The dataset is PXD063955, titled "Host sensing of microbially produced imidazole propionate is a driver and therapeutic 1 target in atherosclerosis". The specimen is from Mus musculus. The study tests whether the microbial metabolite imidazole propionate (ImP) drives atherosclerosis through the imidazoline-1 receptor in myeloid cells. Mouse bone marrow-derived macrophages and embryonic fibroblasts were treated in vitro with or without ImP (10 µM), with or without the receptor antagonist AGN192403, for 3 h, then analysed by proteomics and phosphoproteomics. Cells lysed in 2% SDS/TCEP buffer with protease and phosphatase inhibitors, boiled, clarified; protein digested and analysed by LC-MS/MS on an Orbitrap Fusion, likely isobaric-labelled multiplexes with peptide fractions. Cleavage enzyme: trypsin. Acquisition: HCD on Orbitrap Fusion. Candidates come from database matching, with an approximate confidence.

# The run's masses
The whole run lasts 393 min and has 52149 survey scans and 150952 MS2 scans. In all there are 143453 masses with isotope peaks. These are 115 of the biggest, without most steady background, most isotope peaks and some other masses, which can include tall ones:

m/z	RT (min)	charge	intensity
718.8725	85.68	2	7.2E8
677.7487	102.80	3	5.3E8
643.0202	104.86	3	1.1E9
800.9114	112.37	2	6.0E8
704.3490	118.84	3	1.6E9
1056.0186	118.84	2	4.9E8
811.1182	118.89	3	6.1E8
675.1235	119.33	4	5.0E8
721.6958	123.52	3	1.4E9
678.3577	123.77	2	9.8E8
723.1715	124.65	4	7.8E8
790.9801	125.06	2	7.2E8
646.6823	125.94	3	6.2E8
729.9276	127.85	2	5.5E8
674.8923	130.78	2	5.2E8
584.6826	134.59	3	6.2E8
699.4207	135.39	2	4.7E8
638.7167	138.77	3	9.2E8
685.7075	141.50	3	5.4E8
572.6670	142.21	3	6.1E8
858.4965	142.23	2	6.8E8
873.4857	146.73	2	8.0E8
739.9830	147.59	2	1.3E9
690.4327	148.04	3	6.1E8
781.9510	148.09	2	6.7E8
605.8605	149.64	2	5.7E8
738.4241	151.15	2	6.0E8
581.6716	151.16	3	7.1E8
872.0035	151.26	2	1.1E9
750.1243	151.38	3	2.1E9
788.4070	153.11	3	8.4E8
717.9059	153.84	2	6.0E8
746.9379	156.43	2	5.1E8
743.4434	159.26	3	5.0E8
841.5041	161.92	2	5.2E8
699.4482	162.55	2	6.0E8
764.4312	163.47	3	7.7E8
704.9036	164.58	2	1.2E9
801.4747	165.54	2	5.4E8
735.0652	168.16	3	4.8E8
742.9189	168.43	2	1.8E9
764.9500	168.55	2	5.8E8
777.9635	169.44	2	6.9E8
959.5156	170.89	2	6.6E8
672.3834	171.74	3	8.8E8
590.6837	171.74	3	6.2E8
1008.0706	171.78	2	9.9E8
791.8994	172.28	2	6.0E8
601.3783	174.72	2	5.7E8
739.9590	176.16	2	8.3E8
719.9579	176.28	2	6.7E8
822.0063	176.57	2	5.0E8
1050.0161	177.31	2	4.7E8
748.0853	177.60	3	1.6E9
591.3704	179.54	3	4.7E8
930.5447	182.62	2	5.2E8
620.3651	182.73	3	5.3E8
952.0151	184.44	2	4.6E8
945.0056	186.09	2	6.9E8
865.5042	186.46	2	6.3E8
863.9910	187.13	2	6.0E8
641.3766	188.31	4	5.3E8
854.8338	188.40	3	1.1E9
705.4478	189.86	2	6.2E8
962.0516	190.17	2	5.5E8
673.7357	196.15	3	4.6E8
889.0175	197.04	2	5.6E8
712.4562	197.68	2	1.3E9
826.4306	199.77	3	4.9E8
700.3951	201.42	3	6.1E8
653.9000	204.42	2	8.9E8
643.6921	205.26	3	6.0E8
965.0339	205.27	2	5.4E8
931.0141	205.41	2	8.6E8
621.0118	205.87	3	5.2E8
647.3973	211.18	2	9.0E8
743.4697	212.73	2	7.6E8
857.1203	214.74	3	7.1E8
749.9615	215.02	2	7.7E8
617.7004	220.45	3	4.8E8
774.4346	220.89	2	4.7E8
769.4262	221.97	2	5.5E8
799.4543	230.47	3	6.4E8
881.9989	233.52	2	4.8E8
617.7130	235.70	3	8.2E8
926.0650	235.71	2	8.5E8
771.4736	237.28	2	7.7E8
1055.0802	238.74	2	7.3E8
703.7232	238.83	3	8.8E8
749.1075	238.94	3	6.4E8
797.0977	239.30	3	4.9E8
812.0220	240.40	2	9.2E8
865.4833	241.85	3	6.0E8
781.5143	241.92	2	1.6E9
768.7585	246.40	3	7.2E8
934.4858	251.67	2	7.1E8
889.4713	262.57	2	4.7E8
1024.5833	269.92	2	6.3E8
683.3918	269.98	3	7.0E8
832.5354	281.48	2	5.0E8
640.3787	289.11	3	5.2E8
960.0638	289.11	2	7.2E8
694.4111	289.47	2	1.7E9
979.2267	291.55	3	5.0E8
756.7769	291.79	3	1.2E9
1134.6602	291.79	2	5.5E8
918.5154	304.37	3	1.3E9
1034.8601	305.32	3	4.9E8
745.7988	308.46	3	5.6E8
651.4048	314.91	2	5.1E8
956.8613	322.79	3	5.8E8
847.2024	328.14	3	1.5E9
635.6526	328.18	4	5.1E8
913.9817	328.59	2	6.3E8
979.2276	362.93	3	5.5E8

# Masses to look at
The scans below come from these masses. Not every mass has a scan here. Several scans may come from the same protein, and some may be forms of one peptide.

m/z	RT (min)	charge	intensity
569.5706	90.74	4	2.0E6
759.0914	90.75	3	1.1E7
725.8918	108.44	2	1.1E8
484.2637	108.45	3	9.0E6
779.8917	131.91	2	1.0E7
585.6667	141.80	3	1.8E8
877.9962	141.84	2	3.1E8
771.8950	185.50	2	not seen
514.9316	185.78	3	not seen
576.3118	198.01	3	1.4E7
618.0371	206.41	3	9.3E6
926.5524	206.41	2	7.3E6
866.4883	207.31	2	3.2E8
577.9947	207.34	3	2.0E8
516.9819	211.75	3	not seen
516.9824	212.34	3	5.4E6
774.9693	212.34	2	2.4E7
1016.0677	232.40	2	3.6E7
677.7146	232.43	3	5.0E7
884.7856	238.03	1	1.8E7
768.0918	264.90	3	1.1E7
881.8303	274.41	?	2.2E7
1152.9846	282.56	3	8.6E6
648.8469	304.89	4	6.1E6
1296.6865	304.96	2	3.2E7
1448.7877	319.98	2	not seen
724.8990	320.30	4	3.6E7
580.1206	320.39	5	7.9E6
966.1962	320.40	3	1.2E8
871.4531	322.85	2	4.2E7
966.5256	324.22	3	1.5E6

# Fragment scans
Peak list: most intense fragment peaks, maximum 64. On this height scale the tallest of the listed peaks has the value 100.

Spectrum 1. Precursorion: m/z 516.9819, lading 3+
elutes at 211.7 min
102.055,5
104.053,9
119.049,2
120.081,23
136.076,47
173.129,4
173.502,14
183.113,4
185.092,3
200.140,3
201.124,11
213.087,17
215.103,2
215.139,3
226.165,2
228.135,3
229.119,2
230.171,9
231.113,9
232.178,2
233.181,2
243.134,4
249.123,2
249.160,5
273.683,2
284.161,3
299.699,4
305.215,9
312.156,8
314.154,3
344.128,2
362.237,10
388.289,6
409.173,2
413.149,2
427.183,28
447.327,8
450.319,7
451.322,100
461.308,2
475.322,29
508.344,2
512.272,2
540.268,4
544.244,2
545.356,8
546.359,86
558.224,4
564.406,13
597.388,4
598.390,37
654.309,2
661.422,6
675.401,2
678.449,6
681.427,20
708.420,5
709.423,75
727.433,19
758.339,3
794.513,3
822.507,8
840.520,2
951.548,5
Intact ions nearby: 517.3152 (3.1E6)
Peptide call: [+304.2071]-GIAYIEFK[+304.2071] (99%)
Source protein: Nucleolin (Ncl, P09405)
Assignments:
102.055 imm E
120.081 imm F
136.076 imm Y
215.139 internal IE-CO
226.165 y1^2
243.134 internal IE
299.699 y2^2
305.215 cleaved tag
362.237 b1
447.327 a2
451.322 y1
475.322 b2
546.359 b3
598.390 y2
681.427 a4
709.423 b4
727.433 y3
794.513 a5
822.507 b5
840.520 y4
951.548 b6

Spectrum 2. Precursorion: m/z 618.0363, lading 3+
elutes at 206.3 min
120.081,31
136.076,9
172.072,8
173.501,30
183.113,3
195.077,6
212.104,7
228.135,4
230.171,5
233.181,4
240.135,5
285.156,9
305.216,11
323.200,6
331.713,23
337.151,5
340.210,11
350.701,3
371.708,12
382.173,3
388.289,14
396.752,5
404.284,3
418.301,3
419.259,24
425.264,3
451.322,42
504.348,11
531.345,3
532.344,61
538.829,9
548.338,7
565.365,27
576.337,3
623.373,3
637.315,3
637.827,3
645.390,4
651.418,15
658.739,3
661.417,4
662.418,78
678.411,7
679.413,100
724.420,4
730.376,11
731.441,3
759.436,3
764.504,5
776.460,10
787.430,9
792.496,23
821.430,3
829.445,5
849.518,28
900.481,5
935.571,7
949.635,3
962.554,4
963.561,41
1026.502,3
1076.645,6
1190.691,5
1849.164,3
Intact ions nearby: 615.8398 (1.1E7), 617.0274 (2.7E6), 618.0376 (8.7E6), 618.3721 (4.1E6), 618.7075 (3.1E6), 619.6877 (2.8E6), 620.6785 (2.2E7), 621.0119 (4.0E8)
Peptide call: [+304.2071]-NLFIGNLNPNK[+304.2071] (99%)
Source protein: Nucleolin (Ncl, P09405)
Assignments:
120.081 imm F
172.072 internal GN
212.104 internal NP
228.135 internal NL
285.156 internal IGN
305.216 cleaved tag
323.200 y3-NH3^2
331.713 y3^2
419.259 b1
451.322 y1
504.348 a2
532.344 b2
548.338 y2-NH3
565.365 y2
645.390 y3-NH3
651.418 a3
662.418 y3
679.413 b3
759.436 y4-NH3
764.504 a4
776.460 y4
792.496 b4
849.518 b5
935.571 a6
963.561 b6
1076.645 b7
1190.691 b8

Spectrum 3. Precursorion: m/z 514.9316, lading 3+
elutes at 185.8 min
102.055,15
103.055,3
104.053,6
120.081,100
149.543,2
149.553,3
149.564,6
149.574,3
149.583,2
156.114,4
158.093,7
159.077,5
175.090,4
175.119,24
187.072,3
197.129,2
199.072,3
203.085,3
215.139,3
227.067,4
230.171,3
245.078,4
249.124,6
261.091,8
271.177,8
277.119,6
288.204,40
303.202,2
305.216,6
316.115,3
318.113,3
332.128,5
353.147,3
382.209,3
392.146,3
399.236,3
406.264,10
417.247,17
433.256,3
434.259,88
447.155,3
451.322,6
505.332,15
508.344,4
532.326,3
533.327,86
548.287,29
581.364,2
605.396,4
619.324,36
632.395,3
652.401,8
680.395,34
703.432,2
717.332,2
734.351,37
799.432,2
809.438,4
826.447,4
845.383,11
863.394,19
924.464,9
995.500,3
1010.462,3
Peptide call: [+304.2071]-EVFEDAMEIR (99%)
Source protein: Nucleolin (Ncl, P09405)
Assignments:
102.055 imm E
104.053 imm M
120.081 imm F
158.093 y1-NH3
159.077 internal DA-CO
175.090 internal AM-CO
175.119 y1
187.072 internal DA
203.085 internal AM
227.067 internal ED-H2O
245.078 internal ED
249.124 internal FE-CO
261.091 internal ME
271.177 y2-NH3
277.119 internal FE
288.204 y2
305.216 cleaved tag
316.115 internal EDA
318.113 internal DAM
332.128 internal AME
392.146 internal FED
399.236 y3-H2O
406.264 a1
417.247 y3
434.259 b1
447.155 internal EDAM
505.332 a2
533.327 b2
548.287 y4
619.324 y5
652.401 a3
680.395 b3
717.332 y6-NH3
734.351 y6
809.438 b4
845.383 y7-H2O
863.394 y7
924.464 b5
995.500 b6
1010.462 y8

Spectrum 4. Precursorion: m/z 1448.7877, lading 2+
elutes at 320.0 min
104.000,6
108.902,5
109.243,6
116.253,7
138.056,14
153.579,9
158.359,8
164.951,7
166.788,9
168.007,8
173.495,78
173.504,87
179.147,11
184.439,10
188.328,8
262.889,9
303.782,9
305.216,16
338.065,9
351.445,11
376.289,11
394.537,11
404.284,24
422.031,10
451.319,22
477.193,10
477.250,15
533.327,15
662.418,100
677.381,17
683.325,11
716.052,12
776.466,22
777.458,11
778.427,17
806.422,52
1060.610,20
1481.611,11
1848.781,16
Against scan 2, this peptide measures about 1044.47 Da heavier. The peaks in common include that scan's y1, y3 and y4.
Peptide call: [+304.2071]-VEGSEPTTPFNLFIGNLNPNK[+304.2071] (90%)
Source protein: Nucleolin (Ncl, P09405)
Assignments:
305.216 cleaved tag
376.289 a1
404.284 b1
451.319 y1
533.327 b2
662.418 y3
677.381 b4
776.466 y4
778.427 a5
806.422 b5
1060.610 y7

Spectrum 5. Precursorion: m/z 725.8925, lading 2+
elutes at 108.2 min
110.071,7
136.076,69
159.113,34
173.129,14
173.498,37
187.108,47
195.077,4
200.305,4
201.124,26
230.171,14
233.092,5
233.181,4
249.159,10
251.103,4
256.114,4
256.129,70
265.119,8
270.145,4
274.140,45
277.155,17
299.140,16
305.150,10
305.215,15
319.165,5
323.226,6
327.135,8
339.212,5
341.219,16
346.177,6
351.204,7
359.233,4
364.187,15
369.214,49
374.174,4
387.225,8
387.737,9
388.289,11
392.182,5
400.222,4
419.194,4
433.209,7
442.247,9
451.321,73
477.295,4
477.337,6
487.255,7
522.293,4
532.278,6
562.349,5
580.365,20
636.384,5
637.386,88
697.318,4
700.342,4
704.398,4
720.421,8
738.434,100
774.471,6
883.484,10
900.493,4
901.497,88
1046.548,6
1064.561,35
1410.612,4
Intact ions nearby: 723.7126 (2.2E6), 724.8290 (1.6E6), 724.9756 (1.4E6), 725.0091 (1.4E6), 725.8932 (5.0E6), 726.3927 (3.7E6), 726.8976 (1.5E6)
Peptide call: SVSLYYTGEK[+304.2071] (99%)
Source protein: Nucleolin (Ncl, P09405)
Assignments:
136.076 imm Y
159.113 a2
173.129 internal SL-CO
187.108 b2
201.124 internal SL
249.159 internal LY-CO
256.129 b3-H2O
265.119 internal YT
274.140 b3
277.155 internal LY
299.140 internal YY-CO
305.215 cleaved tag
327.135 internal YY
346.177 internal SLY-H2O
359.233 a4
364.187 internal SLY
369.214 b4-H2O
387.225 b4
442.247 y5-H2O^2
451.321 y1
532.278 b5-H2O
562.349 y2-H2O
580.365 y2
637.386 y3
720.421 y4-H2O
738.434 y4
883.484 y5-H2O
901.497 y5
1046.548 y6-H2O
1064.561 y6

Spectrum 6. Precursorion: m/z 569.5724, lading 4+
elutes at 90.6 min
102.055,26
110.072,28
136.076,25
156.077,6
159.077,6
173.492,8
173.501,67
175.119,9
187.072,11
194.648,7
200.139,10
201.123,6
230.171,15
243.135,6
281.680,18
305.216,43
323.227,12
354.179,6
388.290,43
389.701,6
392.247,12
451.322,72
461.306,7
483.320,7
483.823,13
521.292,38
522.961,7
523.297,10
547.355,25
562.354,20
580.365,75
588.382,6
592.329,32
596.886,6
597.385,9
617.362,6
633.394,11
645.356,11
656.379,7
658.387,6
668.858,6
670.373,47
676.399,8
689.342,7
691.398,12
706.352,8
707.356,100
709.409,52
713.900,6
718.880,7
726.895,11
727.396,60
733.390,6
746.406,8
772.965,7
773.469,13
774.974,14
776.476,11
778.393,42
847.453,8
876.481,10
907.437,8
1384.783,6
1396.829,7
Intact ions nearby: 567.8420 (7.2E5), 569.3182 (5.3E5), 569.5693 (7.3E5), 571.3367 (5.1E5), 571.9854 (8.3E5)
Peptide call: [+304.2071]-SEADAEK[+304.2071]NLEEK[+304.2071] (99%)
Source protein: Nucleolin (Ncl, P09405)
Assignments:
102.055 imm E
159.077 internal AD-CO
187.072 internal AD
243.135 internal LE
281.680 y2-H2O^2
305.216 cleaved tag
392.247 b1
451.322 y1
521.292 b2
547.355 internal K[+304.2071]N
562.354 y2-H2O
580.365 y2
592.329 b3
633.394 internal AEK[+304.2071]
658.387 internal EK[+304.2071]N-H2O
670.373 b7^2
676.399 internal EK[+304.2071]N
689.342 b4-H2O
691.398 y3-H2O
707.356 b4
709.409 y3
718.880 b8-NH3^2
727.396 b8^2
778.393 b5
907.437 b6

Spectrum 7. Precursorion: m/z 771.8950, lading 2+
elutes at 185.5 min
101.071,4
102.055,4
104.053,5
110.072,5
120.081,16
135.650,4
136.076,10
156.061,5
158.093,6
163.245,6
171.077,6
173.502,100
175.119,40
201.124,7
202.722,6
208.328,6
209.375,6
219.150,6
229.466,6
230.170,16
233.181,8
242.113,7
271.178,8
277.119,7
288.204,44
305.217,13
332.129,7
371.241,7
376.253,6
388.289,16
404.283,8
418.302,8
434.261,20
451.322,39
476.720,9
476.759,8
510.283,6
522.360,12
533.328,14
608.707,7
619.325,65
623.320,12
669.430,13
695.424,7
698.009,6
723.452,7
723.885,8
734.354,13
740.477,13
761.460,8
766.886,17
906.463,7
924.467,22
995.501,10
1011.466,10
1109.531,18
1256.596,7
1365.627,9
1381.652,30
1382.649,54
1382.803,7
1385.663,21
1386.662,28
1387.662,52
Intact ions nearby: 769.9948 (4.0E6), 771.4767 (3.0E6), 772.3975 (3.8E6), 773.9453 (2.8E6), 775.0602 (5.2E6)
The same neutral mass as scan 3, at another charge and at about the same time. Shared peaks include that scan's b1, b2, b5, b6, y1, y2, y5 and y6.
Peptide call: [+304.2071]-EVFEDAMEIR (99%)
Source protein: Nucleolin (Ncl, P09405)
Assignments:
102.055 imm E
104.053 imm M
120.081 imm F
158.093 y1-NH3
175.119 y1
271.178 y2-NH3
288.204 y2
305.217 cleaved tag
332.129 internal AME
434.261 b1
533.328 b2
619.325 y5
734.354 y6
906.463 b5-H2O
924.467 b5
995.501 b6
1109.531 y9

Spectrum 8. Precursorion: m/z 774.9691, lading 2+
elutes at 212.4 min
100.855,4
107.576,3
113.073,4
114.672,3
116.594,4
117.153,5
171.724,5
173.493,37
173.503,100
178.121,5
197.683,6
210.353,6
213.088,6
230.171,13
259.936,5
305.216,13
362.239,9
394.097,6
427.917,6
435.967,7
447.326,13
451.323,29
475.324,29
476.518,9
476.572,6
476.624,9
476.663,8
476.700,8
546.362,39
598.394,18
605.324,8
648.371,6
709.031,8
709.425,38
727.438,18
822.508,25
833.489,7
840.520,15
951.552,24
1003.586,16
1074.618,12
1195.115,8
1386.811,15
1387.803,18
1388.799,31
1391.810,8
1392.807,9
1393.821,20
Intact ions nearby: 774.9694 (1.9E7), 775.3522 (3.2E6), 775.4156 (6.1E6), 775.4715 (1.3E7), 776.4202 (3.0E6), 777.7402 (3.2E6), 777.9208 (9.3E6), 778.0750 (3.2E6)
Same neutral mass as scan 1, at another charge. Shared peaks include scan 1's b3, b4, b5, b6, y1, y2, y3 and y4.
Peptide call: [+304.2071]-GIAYIEFK[+304.2071] (99%)
Source protein: Nucleolin (Ncl, P09405)
Assignments:
305.216 cleaved tag
362.239 b1
447.326 a2
451.323 y1
475.324 b2
546.362 b3
598.394 y2
709.425 b4
727.438 y3
822.508 b5
840.520 y4
951.552 b6
1003.586 y5
1074.618 y6

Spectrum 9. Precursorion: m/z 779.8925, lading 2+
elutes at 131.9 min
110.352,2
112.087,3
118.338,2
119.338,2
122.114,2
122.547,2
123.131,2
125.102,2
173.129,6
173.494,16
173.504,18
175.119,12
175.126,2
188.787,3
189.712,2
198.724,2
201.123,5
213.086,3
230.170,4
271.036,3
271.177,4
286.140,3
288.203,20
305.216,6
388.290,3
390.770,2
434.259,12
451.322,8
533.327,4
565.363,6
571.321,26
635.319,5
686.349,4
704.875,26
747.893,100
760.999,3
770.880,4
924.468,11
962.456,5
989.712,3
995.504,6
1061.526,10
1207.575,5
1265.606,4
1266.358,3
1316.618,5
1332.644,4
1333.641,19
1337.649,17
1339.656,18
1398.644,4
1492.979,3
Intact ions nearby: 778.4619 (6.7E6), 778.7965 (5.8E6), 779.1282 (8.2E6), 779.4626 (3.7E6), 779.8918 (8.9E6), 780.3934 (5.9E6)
Compared with scan 7, this peptide measures about 16.00 Da heavier. The peaks in common include scan 7's b1, b2, b5, b6, y1 and y2. Shifted by that mass: that scan's y5 to 635.319.
Peptide call: [+304.2071]-EVFEDAM[+15.9949]EIR (99%)
Source protein: Nucleolin (Ncl, P09405)
Assignments:
112.087 imm R-NH3
175.119 y1
271.177 y2-NH3
288.203 y2
305.216 cleaved tag
434.259 b1
533.327 b2
571.321 y5-CH4SO
635.319 y5
686.349 y6-CH4SO
747.893 p-CH4SO^2
770.880 p-H2O^2
924.468 b5
962.456 y8-CH4SO
995.504 b6
1061.526 y9-CH4SO

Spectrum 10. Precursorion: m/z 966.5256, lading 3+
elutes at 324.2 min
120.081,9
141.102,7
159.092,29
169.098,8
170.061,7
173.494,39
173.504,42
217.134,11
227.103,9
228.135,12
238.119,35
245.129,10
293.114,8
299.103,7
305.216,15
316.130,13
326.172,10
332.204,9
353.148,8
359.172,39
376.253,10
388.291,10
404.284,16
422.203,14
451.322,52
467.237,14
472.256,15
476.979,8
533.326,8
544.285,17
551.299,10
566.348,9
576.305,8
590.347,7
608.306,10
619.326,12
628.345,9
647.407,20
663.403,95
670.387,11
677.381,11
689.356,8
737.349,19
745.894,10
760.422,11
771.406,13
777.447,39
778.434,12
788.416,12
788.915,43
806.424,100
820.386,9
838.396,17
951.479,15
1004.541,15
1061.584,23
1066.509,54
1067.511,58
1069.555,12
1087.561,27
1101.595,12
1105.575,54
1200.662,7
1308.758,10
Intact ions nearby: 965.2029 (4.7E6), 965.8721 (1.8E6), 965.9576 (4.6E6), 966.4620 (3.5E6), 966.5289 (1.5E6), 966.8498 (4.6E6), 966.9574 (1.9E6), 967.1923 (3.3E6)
Compared with scan 4, the neutral mass is about 0.99 Da heavier. Recurring here: that scan's b1, b2, b4, b5 and y1. Moved by the same mass: scan 4's y3 to 663.403, y4 to 777.447.
Peptide call: [+304.2071]-VEGSEPTTPFNLFIGNLNPN[+0.9840]K[+304.2071] (99%)
Source protein: Nucleolin (Ncl, P09405)
Assignments:
120.081 imm F
305.216 cleaved tag
332.204 y3^2
359.172 internal PFN
404.284 b1
451.322 y1
472.256 internal PFNL
533.326 b2
566.348 y2
590.347 b3
619.326 internal PFNLF
663.403 y3
677.381 b4
760.422 y4-NH3
777.447 y4
778.434 a5
788.416 b5-H2O
806.424 b5
1087.561 b8-H2O
1105.575 b8

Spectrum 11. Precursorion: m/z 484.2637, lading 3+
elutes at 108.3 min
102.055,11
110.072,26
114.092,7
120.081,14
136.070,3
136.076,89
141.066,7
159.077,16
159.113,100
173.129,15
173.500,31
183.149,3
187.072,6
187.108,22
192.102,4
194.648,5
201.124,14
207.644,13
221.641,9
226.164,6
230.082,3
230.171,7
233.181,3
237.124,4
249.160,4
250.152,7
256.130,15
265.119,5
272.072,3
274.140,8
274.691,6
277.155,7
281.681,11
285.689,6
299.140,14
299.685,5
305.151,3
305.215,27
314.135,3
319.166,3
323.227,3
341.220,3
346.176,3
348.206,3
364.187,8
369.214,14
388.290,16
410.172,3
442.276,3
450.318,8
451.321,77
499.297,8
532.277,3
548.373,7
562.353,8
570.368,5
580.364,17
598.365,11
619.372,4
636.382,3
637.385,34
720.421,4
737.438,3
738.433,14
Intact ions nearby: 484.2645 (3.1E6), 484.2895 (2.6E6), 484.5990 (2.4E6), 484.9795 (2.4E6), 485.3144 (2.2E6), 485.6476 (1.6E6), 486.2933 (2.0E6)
Same neutral mass as scan 5, at another charge and at about the same time. Shared peaks include that scan's b2, b3, y1, y2, y3 and y4.
Peptide call: SVSLYYTGEK[+304.2071] (99%)
Source protein: Nucleolin (Ncl, P09405)
Assignments:
102.055 imm E
136.076 imm Y
141.066 internal TG-H2O
159.077 internal TG
159.113 a2
173.129 internal SL-CO
187.072 internal GE
187.108 b2
201.124 internal SL
226.164 y1^2
237.124 internal YT-CO
249.160 internal LY-CO
256.130 b3-H2O
265.119 internal YT
274.140 b3
277.155 internal LY
281.681 y2-H2O^2
305.215 cleaved tag
346.176 internal SLY-H2O
364.187 internal SLY
369.214 b4-H2O
451.321 y1
532.277 b5-H2O
562.353 y2-H2O
580.364 y2
619.372 y3-H2O
637.385 y3
720.421 y4-H2O
738.433 y4

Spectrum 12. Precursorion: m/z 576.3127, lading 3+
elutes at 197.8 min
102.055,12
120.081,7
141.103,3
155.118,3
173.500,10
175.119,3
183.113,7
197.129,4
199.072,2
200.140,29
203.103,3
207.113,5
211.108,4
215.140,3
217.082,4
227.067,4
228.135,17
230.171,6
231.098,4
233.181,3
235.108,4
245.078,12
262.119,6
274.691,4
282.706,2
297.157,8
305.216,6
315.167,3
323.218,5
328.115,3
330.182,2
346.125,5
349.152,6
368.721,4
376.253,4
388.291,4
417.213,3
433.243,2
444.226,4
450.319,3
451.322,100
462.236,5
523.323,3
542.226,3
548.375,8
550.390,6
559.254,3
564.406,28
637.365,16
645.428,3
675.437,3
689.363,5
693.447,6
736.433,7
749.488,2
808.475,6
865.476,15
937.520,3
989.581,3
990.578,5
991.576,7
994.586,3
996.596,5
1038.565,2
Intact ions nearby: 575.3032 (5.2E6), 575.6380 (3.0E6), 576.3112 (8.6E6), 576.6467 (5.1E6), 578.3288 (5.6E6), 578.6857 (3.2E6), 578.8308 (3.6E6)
Peptide call: NLSFNITEDELK[+304.2071] (99%)
Source protein: Nucleolin (Ncl, P09405)
Assignments:
102.055 imm E
120.081 imm F
197.129 internal IT-H2O
200.140 a2
203.103 internal TE-CO
207.113 internal SF-CO
211.108 b2-NH3
215.140 internal IT
217.082 internal ED-CO
227.067 internal ED-H2O
228.135 b2
231.098 internal TE
235.108 internal SF
245.078 internal ED
262.119 internal FN
282.706 y2^2
297.157 b3-H2O
305.216 cleaved tag
315.167 b3
328.115 internal TED-H2O
346.125 internal TED
349.152 internal SFN
444.226 b4-H2O
451.322 y1
462.236 b4
559.254 b5-NH3
564.406 y2
675.437 y3-H2O
689.363 b6
693.447 y3
808.475 y4
937.520 y5
1038.565 y6

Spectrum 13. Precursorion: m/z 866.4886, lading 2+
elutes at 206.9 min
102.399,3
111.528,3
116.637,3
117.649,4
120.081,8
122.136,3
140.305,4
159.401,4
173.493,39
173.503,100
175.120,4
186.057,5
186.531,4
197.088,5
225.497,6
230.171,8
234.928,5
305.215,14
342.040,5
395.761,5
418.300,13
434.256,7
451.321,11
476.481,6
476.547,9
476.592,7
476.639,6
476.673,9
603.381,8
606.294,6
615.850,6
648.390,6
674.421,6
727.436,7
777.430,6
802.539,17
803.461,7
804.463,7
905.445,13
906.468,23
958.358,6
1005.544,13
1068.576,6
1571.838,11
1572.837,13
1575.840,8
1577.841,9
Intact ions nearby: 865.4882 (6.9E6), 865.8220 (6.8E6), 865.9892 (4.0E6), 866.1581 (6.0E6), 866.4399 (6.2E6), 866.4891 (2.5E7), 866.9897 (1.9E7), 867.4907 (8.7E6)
Peptide call: [+304.2071]-ETLEEVFEK[+304.2071] (99%)
Source protein: Nucleolin (Ncl, P09405)
Assignments:
120.081 imm F
305.215 cleaved tag
434.256 b1
451.321 y1
648.390 b3
727.436 y3
777.430 b4
906.468 b5
1005.544 b6
Probably mixed in: [+304.2071]-GLGAAEFGGAAGEVEAPGETFAQR/3 at m/z 866.11, with y1 175.120, b4 603.381, b5 674.421, b6 803.461, y8 905.445

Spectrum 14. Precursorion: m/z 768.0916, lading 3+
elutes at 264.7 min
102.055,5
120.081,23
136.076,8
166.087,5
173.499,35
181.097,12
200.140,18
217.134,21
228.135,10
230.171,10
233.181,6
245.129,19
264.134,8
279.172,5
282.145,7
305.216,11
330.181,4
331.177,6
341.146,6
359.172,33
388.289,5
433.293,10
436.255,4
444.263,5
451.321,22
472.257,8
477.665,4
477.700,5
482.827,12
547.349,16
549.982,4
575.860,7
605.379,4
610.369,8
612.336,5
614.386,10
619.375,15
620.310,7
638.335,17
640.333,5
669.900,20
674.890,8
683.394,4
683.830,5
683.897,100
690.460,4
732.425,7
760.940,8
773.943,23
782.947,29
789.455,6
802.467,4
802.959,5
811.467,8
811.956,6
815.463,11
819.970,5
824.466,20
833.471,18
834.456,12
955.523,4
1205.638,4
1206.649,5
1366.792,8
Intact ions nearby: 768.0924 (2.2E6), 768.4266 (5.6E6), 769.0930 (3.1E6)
Peptide call: [+304.2071]-QK[+304.2071]VEGSEPTTPFNLF (99%)
Source protein: Nucleolin (Ncl, P09405)
Assignments:
102.055 imm E
120.081 imm F
166.087 y1
200.140 internal NL-CO
217.134 internal PF-CO
228.135 internal NL
245.129 internal PF
279.172 y2
305.216 cleaved tag
359.172 internal PFN
433.293 b2^2
472.257 internal PFNL
482.827 b3^2
547.349 b4^2
575.860 b5^2
610.369 b6-H2O^2
619.375 b6^2
620.310 y5-NH3
674.890 b7-H2O^2
683.897 b7^2
732.425 b8^2
773.943 b9-H2O^2
782.947 b9^2
824.466 b10-H2O^2
833.471 b10^2
1366.792 b7

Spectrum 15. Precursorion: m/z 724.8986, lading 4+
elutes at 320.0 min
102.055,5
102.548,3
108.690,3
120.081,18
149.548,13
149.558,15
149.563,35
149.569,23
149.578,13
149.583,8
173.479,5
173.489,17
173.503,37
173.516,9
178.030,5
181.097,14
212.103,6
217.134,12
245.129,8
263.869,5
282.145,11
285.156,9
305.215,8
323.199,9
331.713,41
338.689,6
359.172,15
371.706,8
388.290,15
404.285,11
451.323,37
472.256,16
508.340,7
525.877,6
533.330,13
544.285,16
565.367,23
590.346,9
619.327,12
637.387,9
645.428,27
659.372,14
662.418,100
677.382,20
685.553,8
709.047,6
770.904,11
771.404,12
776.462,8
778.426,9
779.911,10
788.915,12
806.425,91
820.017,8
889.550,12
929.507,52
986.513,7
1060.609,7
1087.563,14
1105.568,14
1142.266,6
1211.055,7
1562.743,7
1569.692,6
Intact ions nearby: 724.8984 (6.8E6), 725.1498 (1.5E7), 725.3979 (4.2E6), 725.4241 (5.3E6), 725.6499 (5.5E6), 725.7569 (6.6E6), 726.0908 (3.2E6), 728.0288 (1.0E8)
Same neutral mass as scan 4, in a different charge state and at about the same time. The peaks in common include scan 4's b1, b2, b4, b5, y1, y3, y4 and y7.
Peptide call: [+304.2071]-VEGSEPTTPFNLFIGNLNPNK[+304.2071] (99%)
Source protein: Nucleolin (Ncl, P09405)
Assignments:
102.055 imm E
120.081 imm F
212.103 internal NP
217.134 internal PF-CO
245.129 internal PF
285.156 internal IGN
305.215 cleaved tag
323.199 y3-NH3^2
331.713 y3^2
359.172 internal PFN
404.285 b1
451.323 y1
472.256 internal PFNL
533.330 b2
565.367 y2
590.346 b3
619.327 internal PFNLF
659.372 b4-H2O
662.418 y3
677.382 b4
776.462 y4
778.426 a5
806.425 b5
889.550 y5
986.513 b7-H2O
1060.609 y7
1087.563 b8-H2O
1105.568 b8

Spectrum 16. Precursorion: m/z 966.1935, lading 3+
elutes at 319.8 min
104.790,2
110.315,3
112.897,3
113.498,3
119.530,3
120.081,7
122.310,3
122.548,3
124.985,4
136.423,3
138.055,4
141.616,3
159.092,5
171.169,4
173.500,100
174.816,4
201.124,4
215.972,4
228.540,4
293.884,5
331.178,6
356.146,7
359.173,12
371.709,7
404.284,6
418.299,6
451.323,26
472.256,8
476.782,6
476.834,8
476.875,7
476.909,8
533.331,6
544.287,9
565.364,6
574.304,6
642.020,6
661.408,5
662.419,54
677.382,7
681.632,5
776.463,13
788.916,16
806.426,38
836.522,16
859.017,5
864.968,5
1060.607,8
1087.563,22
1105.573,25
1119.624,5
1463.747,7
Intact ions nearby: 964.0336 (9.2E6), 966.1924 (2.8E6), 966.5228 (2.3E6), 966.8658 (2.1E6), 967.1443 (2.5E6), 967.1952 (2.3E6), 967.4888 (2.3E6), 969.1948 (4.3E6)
Same neutral mass as scan 4, in a different charge state and at about the same time. Shared peaks include scan 4's b1, b2, b4, b5, y1, y3, y4 and y7.
Peptide call: [+304.2071]-VEGSEPTTPFNLFIGNLNPNK[+304.2071] (99%)
Source protein: Nucleolin (Ncl, P09405)
Assignments:
120.081 imm F
359.173 internal PFN
404.284 b1
451.323 y1
472.256 internal PFNL
533.331 b2
565.364 y2
662.419 y3
677.382 b4
776.463 y4
806.426 b5
1060.607 y7
1087.563 b8-H2O
1105.573 b8
1463.747 b11

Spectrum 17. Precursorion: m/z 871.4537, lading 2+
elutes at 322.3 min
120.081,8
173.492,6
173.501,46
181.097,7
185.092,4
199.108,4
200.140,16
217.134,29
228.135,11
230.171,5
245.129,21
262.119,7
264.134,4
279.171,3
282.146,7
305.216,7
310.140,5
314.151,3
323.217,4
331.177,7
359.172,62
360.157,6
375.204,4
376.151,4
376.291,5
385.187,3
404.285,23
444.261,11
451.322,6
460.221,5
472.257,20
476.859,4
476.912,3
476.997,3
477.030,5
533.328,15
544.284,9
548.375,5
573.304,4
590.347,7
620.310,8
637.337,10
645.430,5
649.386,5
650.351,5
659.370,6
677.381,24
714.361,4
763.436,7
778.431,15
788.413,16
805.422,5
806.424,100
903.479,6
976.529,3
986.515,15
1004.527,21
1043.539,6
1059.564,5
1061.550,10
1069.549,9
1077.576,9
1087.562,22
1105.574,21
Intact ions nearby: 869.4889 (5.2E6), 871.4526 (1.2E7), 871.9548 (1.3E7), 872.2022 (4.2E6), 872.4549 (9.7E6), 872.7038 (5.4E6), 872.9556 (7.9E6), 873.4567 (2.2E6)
Compared with scan 16, the neutral mass is about 1154.67 Da lighter. Recurring here: that scan's b1, b2, b4, b5 and b8.
Peptide call: [+304.2071]-VEGSEPTTPFNLF (99%)
Source protein: Nucleolin (Ncl, P09405)
Assignments:
120.081 imm F
181.097 internal PT-H2O
199.108 internal PT
200.140 internal NL-CO
217.134 internal PF-CO
228.135 internal NL
245.129 internal PF
262.119 internal FN
279.171 y2
305.216 cleaved tag
359.172 internal PFN
375.204 y3-H2O
376.291 a1
404.285 b1
460.221 internal TPFN
472.257 internal PFNL
533.328 b2
590.347 b3
620.310 y5-NH3
637.337 y5
649.386 a4
659.370 b4-H2O
677.381 b4
778.431 a5
788.413 b5-H2O
806.424 b5
903.479 b6
976.529 a7
986.515 b7-H2O
1004.527 b7
1077.576 a8
1087.562 b8-H2O
1105.574 b8

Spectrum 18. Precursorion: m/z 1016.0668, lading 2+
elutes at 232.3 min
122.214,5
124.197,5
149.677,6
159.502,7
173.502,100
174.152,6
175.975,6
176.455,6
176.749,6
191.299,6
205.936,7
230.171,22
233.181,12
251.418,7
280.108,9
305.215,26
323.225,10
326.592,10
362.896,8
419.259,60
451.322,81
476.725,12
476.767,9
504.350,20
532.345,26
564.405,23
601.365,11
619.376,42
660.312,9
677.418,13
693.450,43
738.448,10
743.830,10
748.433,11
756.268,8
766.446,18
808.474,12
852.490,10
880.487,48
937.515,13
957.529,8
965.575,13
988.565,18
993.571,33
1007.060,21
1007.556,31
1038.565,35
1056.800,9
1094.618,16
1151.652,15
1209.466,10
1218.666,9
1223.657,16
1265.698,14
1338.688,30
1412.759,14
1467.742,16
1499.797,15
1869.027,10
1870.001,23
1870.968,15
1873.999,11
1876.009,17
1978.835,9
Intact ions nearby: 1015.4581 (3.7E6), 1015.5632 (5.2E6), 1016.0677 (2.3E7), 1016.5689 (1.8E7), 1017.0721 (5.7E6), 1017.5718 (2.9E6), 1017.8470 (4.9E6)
Relative to scan 12, the neutral mass is about 304.20 Da heavier. Shared peaks include scan 12's y1, y2, y3, y4, y5 and y6. Shifted by that mass: scan 12's b2 to 532.345, b3 to 619.376, b4 to 766.446, b6 to 993.571.
Peptide call: [+304.2071]-NLSFNITEDELK[+304.2071] (99%)
Source protein: Nucleolin (Ncl, P09405)
Assignments:
305.215 cleaved tag
419.259 b1
451.322 y1
504.350 a2
532.345 b2
564.405 y2
601.365 b3-H2O
619.376 b3
693.450 y3
738.448 a4
748.433 b4-H2O
766.446 b4
808.474 y4
852.490 a5
880.487 b5
937.515 y5
965.575 a6
993.571 b6
1007.060 p-H2O^2
1007.556 p-NH3^2
1038.565 y6
1094.618 b7
1151.652 y7
1223.657 b8
1265.698 y8
1338.688 b9
1412.759 y9
1467.742 b10
1499.797 y10

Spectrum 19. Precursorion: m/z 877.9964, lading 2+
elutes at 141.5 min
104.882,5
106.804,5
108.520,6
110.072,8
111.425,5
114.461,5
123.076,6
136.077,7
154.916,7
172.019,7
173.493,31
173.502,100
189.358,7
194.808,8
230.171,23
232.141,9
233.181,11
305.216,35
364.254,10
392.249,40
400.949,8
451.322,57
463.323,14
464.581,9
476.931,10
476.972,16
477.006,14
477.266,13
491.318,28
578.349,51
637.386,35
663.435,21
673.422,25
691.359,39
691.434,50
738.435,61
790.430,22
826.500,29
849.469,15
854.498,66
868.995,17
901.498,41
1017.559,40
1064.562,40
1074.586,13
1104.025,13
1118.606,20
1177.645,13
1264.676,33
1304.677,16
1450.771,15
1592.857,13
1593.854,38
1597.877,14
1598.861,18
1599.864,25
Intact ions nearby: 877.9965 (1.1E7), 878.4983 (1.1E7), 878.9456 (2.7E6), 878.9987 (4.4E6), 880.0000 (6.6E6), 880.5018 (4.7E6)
Relative to scan 5, this peptide measures about 304.21 Da heavier. Recurring here: that scan's y1, y3, y4, y5 and y6. Moved by the same mass: scan 5's b2 to 491.318, b3 to 578.349, b4 to 691.434.
Peptide call: [+304.2071]-SVSLYYTGEK[+304.2071] (99%)
Source protein: Nucleolin (Ncl, P09405)
Assignments:
136.077 imm Y
305.216 cleaved tag
364.254 a1
392.249 b1
451.322 y1
463.323 a2
491.318 b2
578.349 b3
637.386 y3
663.435 a4
673.422 b4-H2O
691.434 b4
738.435 y4
826.500 a5
854.498 b5
868.995 p-H2O^2
901.498 y5
1017.559 b6
1064.562 y6
1118.606 b7
1177.645 y7
1264.676 y8
1304.677 b9

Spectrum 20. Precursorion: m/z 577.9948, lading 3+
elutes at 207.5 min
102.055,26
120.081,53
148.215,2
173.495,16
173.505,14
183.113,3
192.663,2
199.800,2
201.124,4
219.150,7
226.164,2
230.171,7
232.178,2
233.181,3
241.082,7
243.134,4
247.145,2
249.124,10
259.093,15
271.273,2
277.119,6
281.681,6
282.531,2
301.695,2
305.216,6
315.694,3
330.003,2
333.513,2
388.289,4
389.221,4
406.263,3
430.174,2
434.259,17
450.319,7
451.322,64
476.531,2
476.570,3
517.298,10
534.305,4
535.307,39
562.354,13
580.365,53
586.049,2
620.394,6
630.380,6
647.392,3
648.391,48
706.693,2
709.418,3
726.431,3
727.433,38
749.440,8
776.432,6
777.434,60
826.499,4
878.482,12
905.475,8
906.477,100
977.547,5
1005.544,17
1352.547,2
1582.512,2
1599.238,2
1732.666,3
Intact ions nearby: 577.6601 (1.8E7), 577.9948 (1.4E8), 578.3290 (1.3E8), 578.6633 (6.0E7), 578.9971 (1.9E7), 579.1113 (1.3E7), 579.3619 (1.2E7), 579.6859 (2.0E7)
The same neutral mass as scan 13, in a different charge state. The peaks in common include scan 13's b1, b3, b4, b5, b6, y1 and y3.
Peptide call: [+304.2071]-ETLEEVFEK[+304.2071] (99%)
Source protein: Nucleolin (Ncl, P09405)
Assignments:
102.055 imm E
120.081 imm F
219.150 internal VF-CO
226.164 y1^2
241.082 internal EE-H2O
243.134 internal LE
247.145 internal VF
249.124 internal FE-CO
259.093 internal EE
277.119 internal FE
281.681 y2-H2O^2
305.216 cleaved tag
406.263 a1
434.259 b1
451.322 y1
517.298 b2-H2O
535.307 b2
562.354 y2-H2O
580.365 y2
620.394 a3
630.380 b3-H2O
648.391 b3
709.418 y3-H2O
727.433 y3
749.440 a4
777.434 b4
826.499 y4
878.482 a5
906.477 b5
977.547 a6
1005.544 b6

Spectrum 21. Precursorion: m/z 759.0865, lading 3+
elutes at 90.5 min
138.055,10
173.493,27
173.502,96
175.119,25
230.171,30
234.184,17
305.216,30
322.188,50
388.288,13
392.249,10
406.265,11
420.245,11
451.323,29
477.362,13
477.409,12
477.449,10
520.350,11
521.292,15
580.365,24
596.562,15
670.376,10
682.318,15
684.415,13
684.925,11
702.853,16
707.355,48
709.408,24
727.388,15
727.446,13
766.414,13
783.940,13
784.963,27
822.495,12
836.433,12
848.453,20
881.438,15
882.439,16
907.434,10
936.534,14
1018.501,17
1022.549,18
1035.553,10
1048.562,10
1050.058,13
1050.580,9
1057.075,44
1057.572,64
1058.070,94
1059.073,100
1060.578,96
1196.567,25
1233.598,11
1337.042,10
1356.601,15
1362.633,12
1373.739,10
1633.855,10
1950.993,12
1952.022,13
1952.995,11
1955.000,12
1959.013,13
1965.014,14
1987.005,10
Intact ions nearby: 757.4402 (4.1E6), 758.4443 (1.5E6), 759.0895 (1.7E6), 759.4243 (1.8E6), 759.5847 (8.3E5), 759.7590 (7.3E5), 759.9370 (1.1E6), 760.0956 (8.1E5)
The same neutral mass as scan 6, in a different charge state and at about the same time. Recurring here: scan 6's b2, b4, b6, b7^2, b8^2, y1, y2 and y3.
Peptide call: [+304.2071]-SEADAEK[+304.2071]NLEEK[+304.2071] (90%)
Source protein: Nucleolin (Ncl, P09405)
Assignments:
305.216 cleaved tag
392.249 b1
451.323 y1
521.292 b2
580.365 y2
670.376 b7^2
684.925 y6^2
707.355 b4
709.408 y3
727.388 b8^2
783.940 b9^2
784.963 y8^2
822.495 y4
848.453 b10^2
907.434 b6
936.534 y5

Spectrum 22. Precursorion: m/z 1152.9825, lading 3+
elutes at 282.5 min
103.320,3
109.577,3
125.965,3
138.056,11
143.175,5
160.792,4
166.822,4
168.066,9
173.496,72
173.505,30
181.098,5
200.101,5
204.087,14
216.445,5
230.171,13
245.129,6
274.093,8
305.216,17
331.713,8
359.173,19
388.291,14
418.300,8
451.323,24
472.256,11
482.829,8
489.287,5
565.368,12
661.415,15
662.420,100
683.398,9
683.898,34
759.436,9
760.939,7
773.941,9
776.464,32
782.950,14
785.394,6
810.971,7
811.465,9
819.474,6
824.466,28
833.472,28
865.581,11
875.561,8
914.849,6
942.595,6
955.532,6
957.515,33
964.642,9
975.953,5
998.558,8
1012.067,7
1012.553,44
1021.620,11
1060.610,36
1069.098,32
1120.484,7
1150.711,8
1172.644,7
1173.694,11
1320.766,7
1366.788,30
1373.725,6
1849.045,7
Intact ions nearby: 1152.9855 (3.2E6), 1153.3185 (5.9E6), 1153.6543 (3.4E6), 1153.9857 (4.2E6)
Relative to scan 15, this peptide measures about 560.36 Da heavier. Shared peaks include that scan's y1, y2, y3, y3^2, y4 and y7. Shifted by that mass: that scan's b1 to 964.642 (b3 here), b3 to 1150.711 (b5 here), b5 to 1366.788 (b7 here).
Peptide call: [+304.2071]-QK[+304.2071]VEGSEPTTPFNLFIGNLNPNK[+304.2071] (99%)
Source protein: Nucleolin (Ncl, P09405)
Assignments:
245.129 internal PF
305.216 cleaved tag
331.713 y3^2
359.173 internal PFN
451.323 y1
472.256 internal PFNL
482.829 b3^2
565.368 y2
662.420 y3
683.898 b7^2
759.436 y4-NH3
773.941 b9-H2O^2
776.464 y4
782.950 b9^2
824.466 b10-H2O^2
833.472 b10^2
865.581 b2
955.532 b12^2
964.642 b3
1012.553 b13^2
1060.610 y7
1069.098 b14^2
1150.711 b5
1173.694 y8
1320.766 y9
1366.788 b7

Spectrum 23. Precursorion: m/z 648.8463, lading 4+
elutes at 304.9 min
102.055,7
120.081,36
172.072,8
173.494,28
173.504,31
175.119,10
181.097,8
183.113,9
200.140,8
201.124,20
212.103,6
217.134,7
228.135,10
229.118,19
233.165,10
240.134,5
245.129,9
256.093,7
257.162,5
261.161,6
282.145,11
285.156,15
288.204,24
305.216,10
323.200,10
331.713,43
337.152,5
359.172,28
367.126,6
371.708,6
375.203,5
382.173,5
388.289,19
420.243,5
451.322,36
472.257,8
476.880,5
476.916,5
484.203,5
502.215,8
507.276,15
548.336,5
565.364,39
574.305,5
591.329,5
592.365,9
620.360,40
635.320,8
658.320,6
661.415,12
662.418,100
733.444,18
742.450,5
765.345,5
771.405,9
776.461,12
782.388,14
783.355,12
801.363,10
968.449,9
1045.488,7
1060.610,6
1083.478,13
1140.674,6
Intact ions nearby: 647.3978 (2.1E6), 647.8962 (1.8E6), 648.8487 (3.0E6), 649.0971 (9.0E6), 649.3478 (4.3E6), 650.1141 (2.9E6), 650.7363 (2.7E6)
Relative to scan 16, this peptide measures about 304.20 Da lighter. The peaks in common include scan 16's y1, y2, y3, y4 and y7. Moved by the same mass: that scan's b5 to 502.215, b8 to 801.363.
Peptide call: VEGSEPTTPFNLFIGNLNPNK[+304.2071] (90%)
Source protein: Nucleolin (Ncl, P09405)
Assignments:
102.055 imm E
120.081 imm F
172.072 internal GN
200.140 internal NL-CO
201.124 a2
212.103 internal NP
217.134 internal PF-CO
228.135 internal NL
229.118 b2
233.165 internal LF-CO
245.129 internal PF
261.161 internal LF
285.156 internal IGN
305.216 cleaved tag
323.200 y3-NH3^2
331.713 y3^2
359.172 internal PFN
375.203 internal FNL
451.322 y1
472.257 internal PFNL
484.203 b5-H2O
502.215 b5
548.336 y2-NH3
565.364 y2
658.320 internal PTTPFN
662.418 y3
776.461 y4
783.355 b8-H2O
801.363 b8
1045.488 b10
1060.610 y7

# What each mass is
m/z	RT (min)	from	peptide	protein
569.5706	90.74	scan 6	[+304.2071]-SEADAEK[+304.2071]NLEEK[+304.2071]	Ncl
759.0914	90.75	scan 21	[+304.2071]-SEADAEK[+304.2071]NLEEK[+304.2071]	Ncl
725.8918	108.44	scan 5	SVSLYYTGEK[+304.2071]	Ncl
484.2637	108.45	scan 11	SVSLYYTGEK[+304.2071]	Ncl
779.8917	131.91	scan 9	[+304.2071]-EVFEDAM[+15.9949]EIR	Ncl
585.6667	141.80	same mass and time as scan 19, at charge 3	[+304.2071]-SVSLYYTGEK[+304.2071]	Ncl
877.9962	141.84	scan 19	[+304.2071]-SVSLYYTGEK[+304.2071]	Ncl
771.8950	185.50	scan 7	[+304.2071]-EVFEDAMEIR	Ncl
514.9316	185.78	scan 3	[+304.2071]-EVFEDAMEIR	Ncl
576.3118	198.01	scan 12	NLSFNITEDELK[+304.2071]	Ncl
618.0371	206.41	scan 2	[+304.2071]-NLFIGNLNPNK[+304.2071]	Ncl
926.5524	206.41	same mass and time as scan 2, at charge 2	[+304.2071]-NLFIGNLNPNK[+304.2071]	Ncl
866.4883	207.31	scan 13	[+304.2071]-ETLEEVFEK[+304.2071]	Ncl
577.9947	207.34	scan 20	[+304.2071]-ETLEEVFEK[+304.2071]	Ncl
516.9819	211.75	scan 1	[+304.2071]-GIAYIEFK[+304.2071]	Ncl
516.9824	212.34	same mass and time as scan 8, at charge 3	[+304.2071]-GIAYIEFK[+304.2071]	Ncl
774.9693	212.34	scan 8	[+304.2071]-GIAYIEFK[+304.2071]	Ncl
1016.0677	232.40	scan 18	[+304.2071]-NLSFNITEDELK[+304.2071]	Ncl
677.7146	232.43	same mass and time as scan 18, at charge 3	[+304.2071]-NLSFNITEDELK[+304.2071]	Ncl
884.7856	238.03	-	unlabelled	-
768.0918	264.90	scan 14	[+304.2071]-QK[+304.2071]VEGSEPTTPFNLF	Ncl
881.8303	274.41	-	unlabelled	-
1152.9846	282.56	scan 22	[+304.2071]-QK[+304.2071]VEGSEPTTPFNLFIGNLNPNK[+304.2071]	Ncl
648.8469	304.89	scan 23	VEGSEPTTPFNLFIGNLNPNK[+304.2071]	Ncl
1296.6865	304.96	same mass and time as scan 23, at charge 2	VEGSEPTTPFNLFIGNLNPNK[+304.2071]	Ncl
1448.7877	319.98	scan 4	[+304.2071]-VEGSEPTTPFNLFIGNLNPNK[+304.2071]	Ncl
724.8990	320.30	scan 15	[+304.2071]-VEGSEPTTPFNLFIGNLNPNK[+304.2071]	Ncl
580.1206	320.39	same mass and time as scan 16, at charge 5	[+304.2071]-VEGSEPTTPFNLFIGNLNPNK[+304.2071]	Ncl
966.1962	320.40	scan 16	[+304.2071]-VEGSEPTTPFNLFIGNLNPNK[+304.2071]	Ncl
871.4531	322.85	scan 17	[+304.2071]-VEGSEPTTPFNLF	Ncl
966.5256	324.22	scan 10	[+304.2071]-VEGSEPTTPFNLFIGNLNPN[+0.9840]K[+304.2071]	Ncl

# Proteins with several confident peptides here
- Scans 1, 2, 3, 4, 5, 6, 7, 8, 9, 10, 11, 12, 13, 14, 15, 16, 17, 18, 19, 20, 21, 22 and 23: 11 peptides of Nucleolin (Ncl, P09405). These scans cover residues 298-320, 401-422, 432-451, 460-469 and 501-509 of its 707 residues.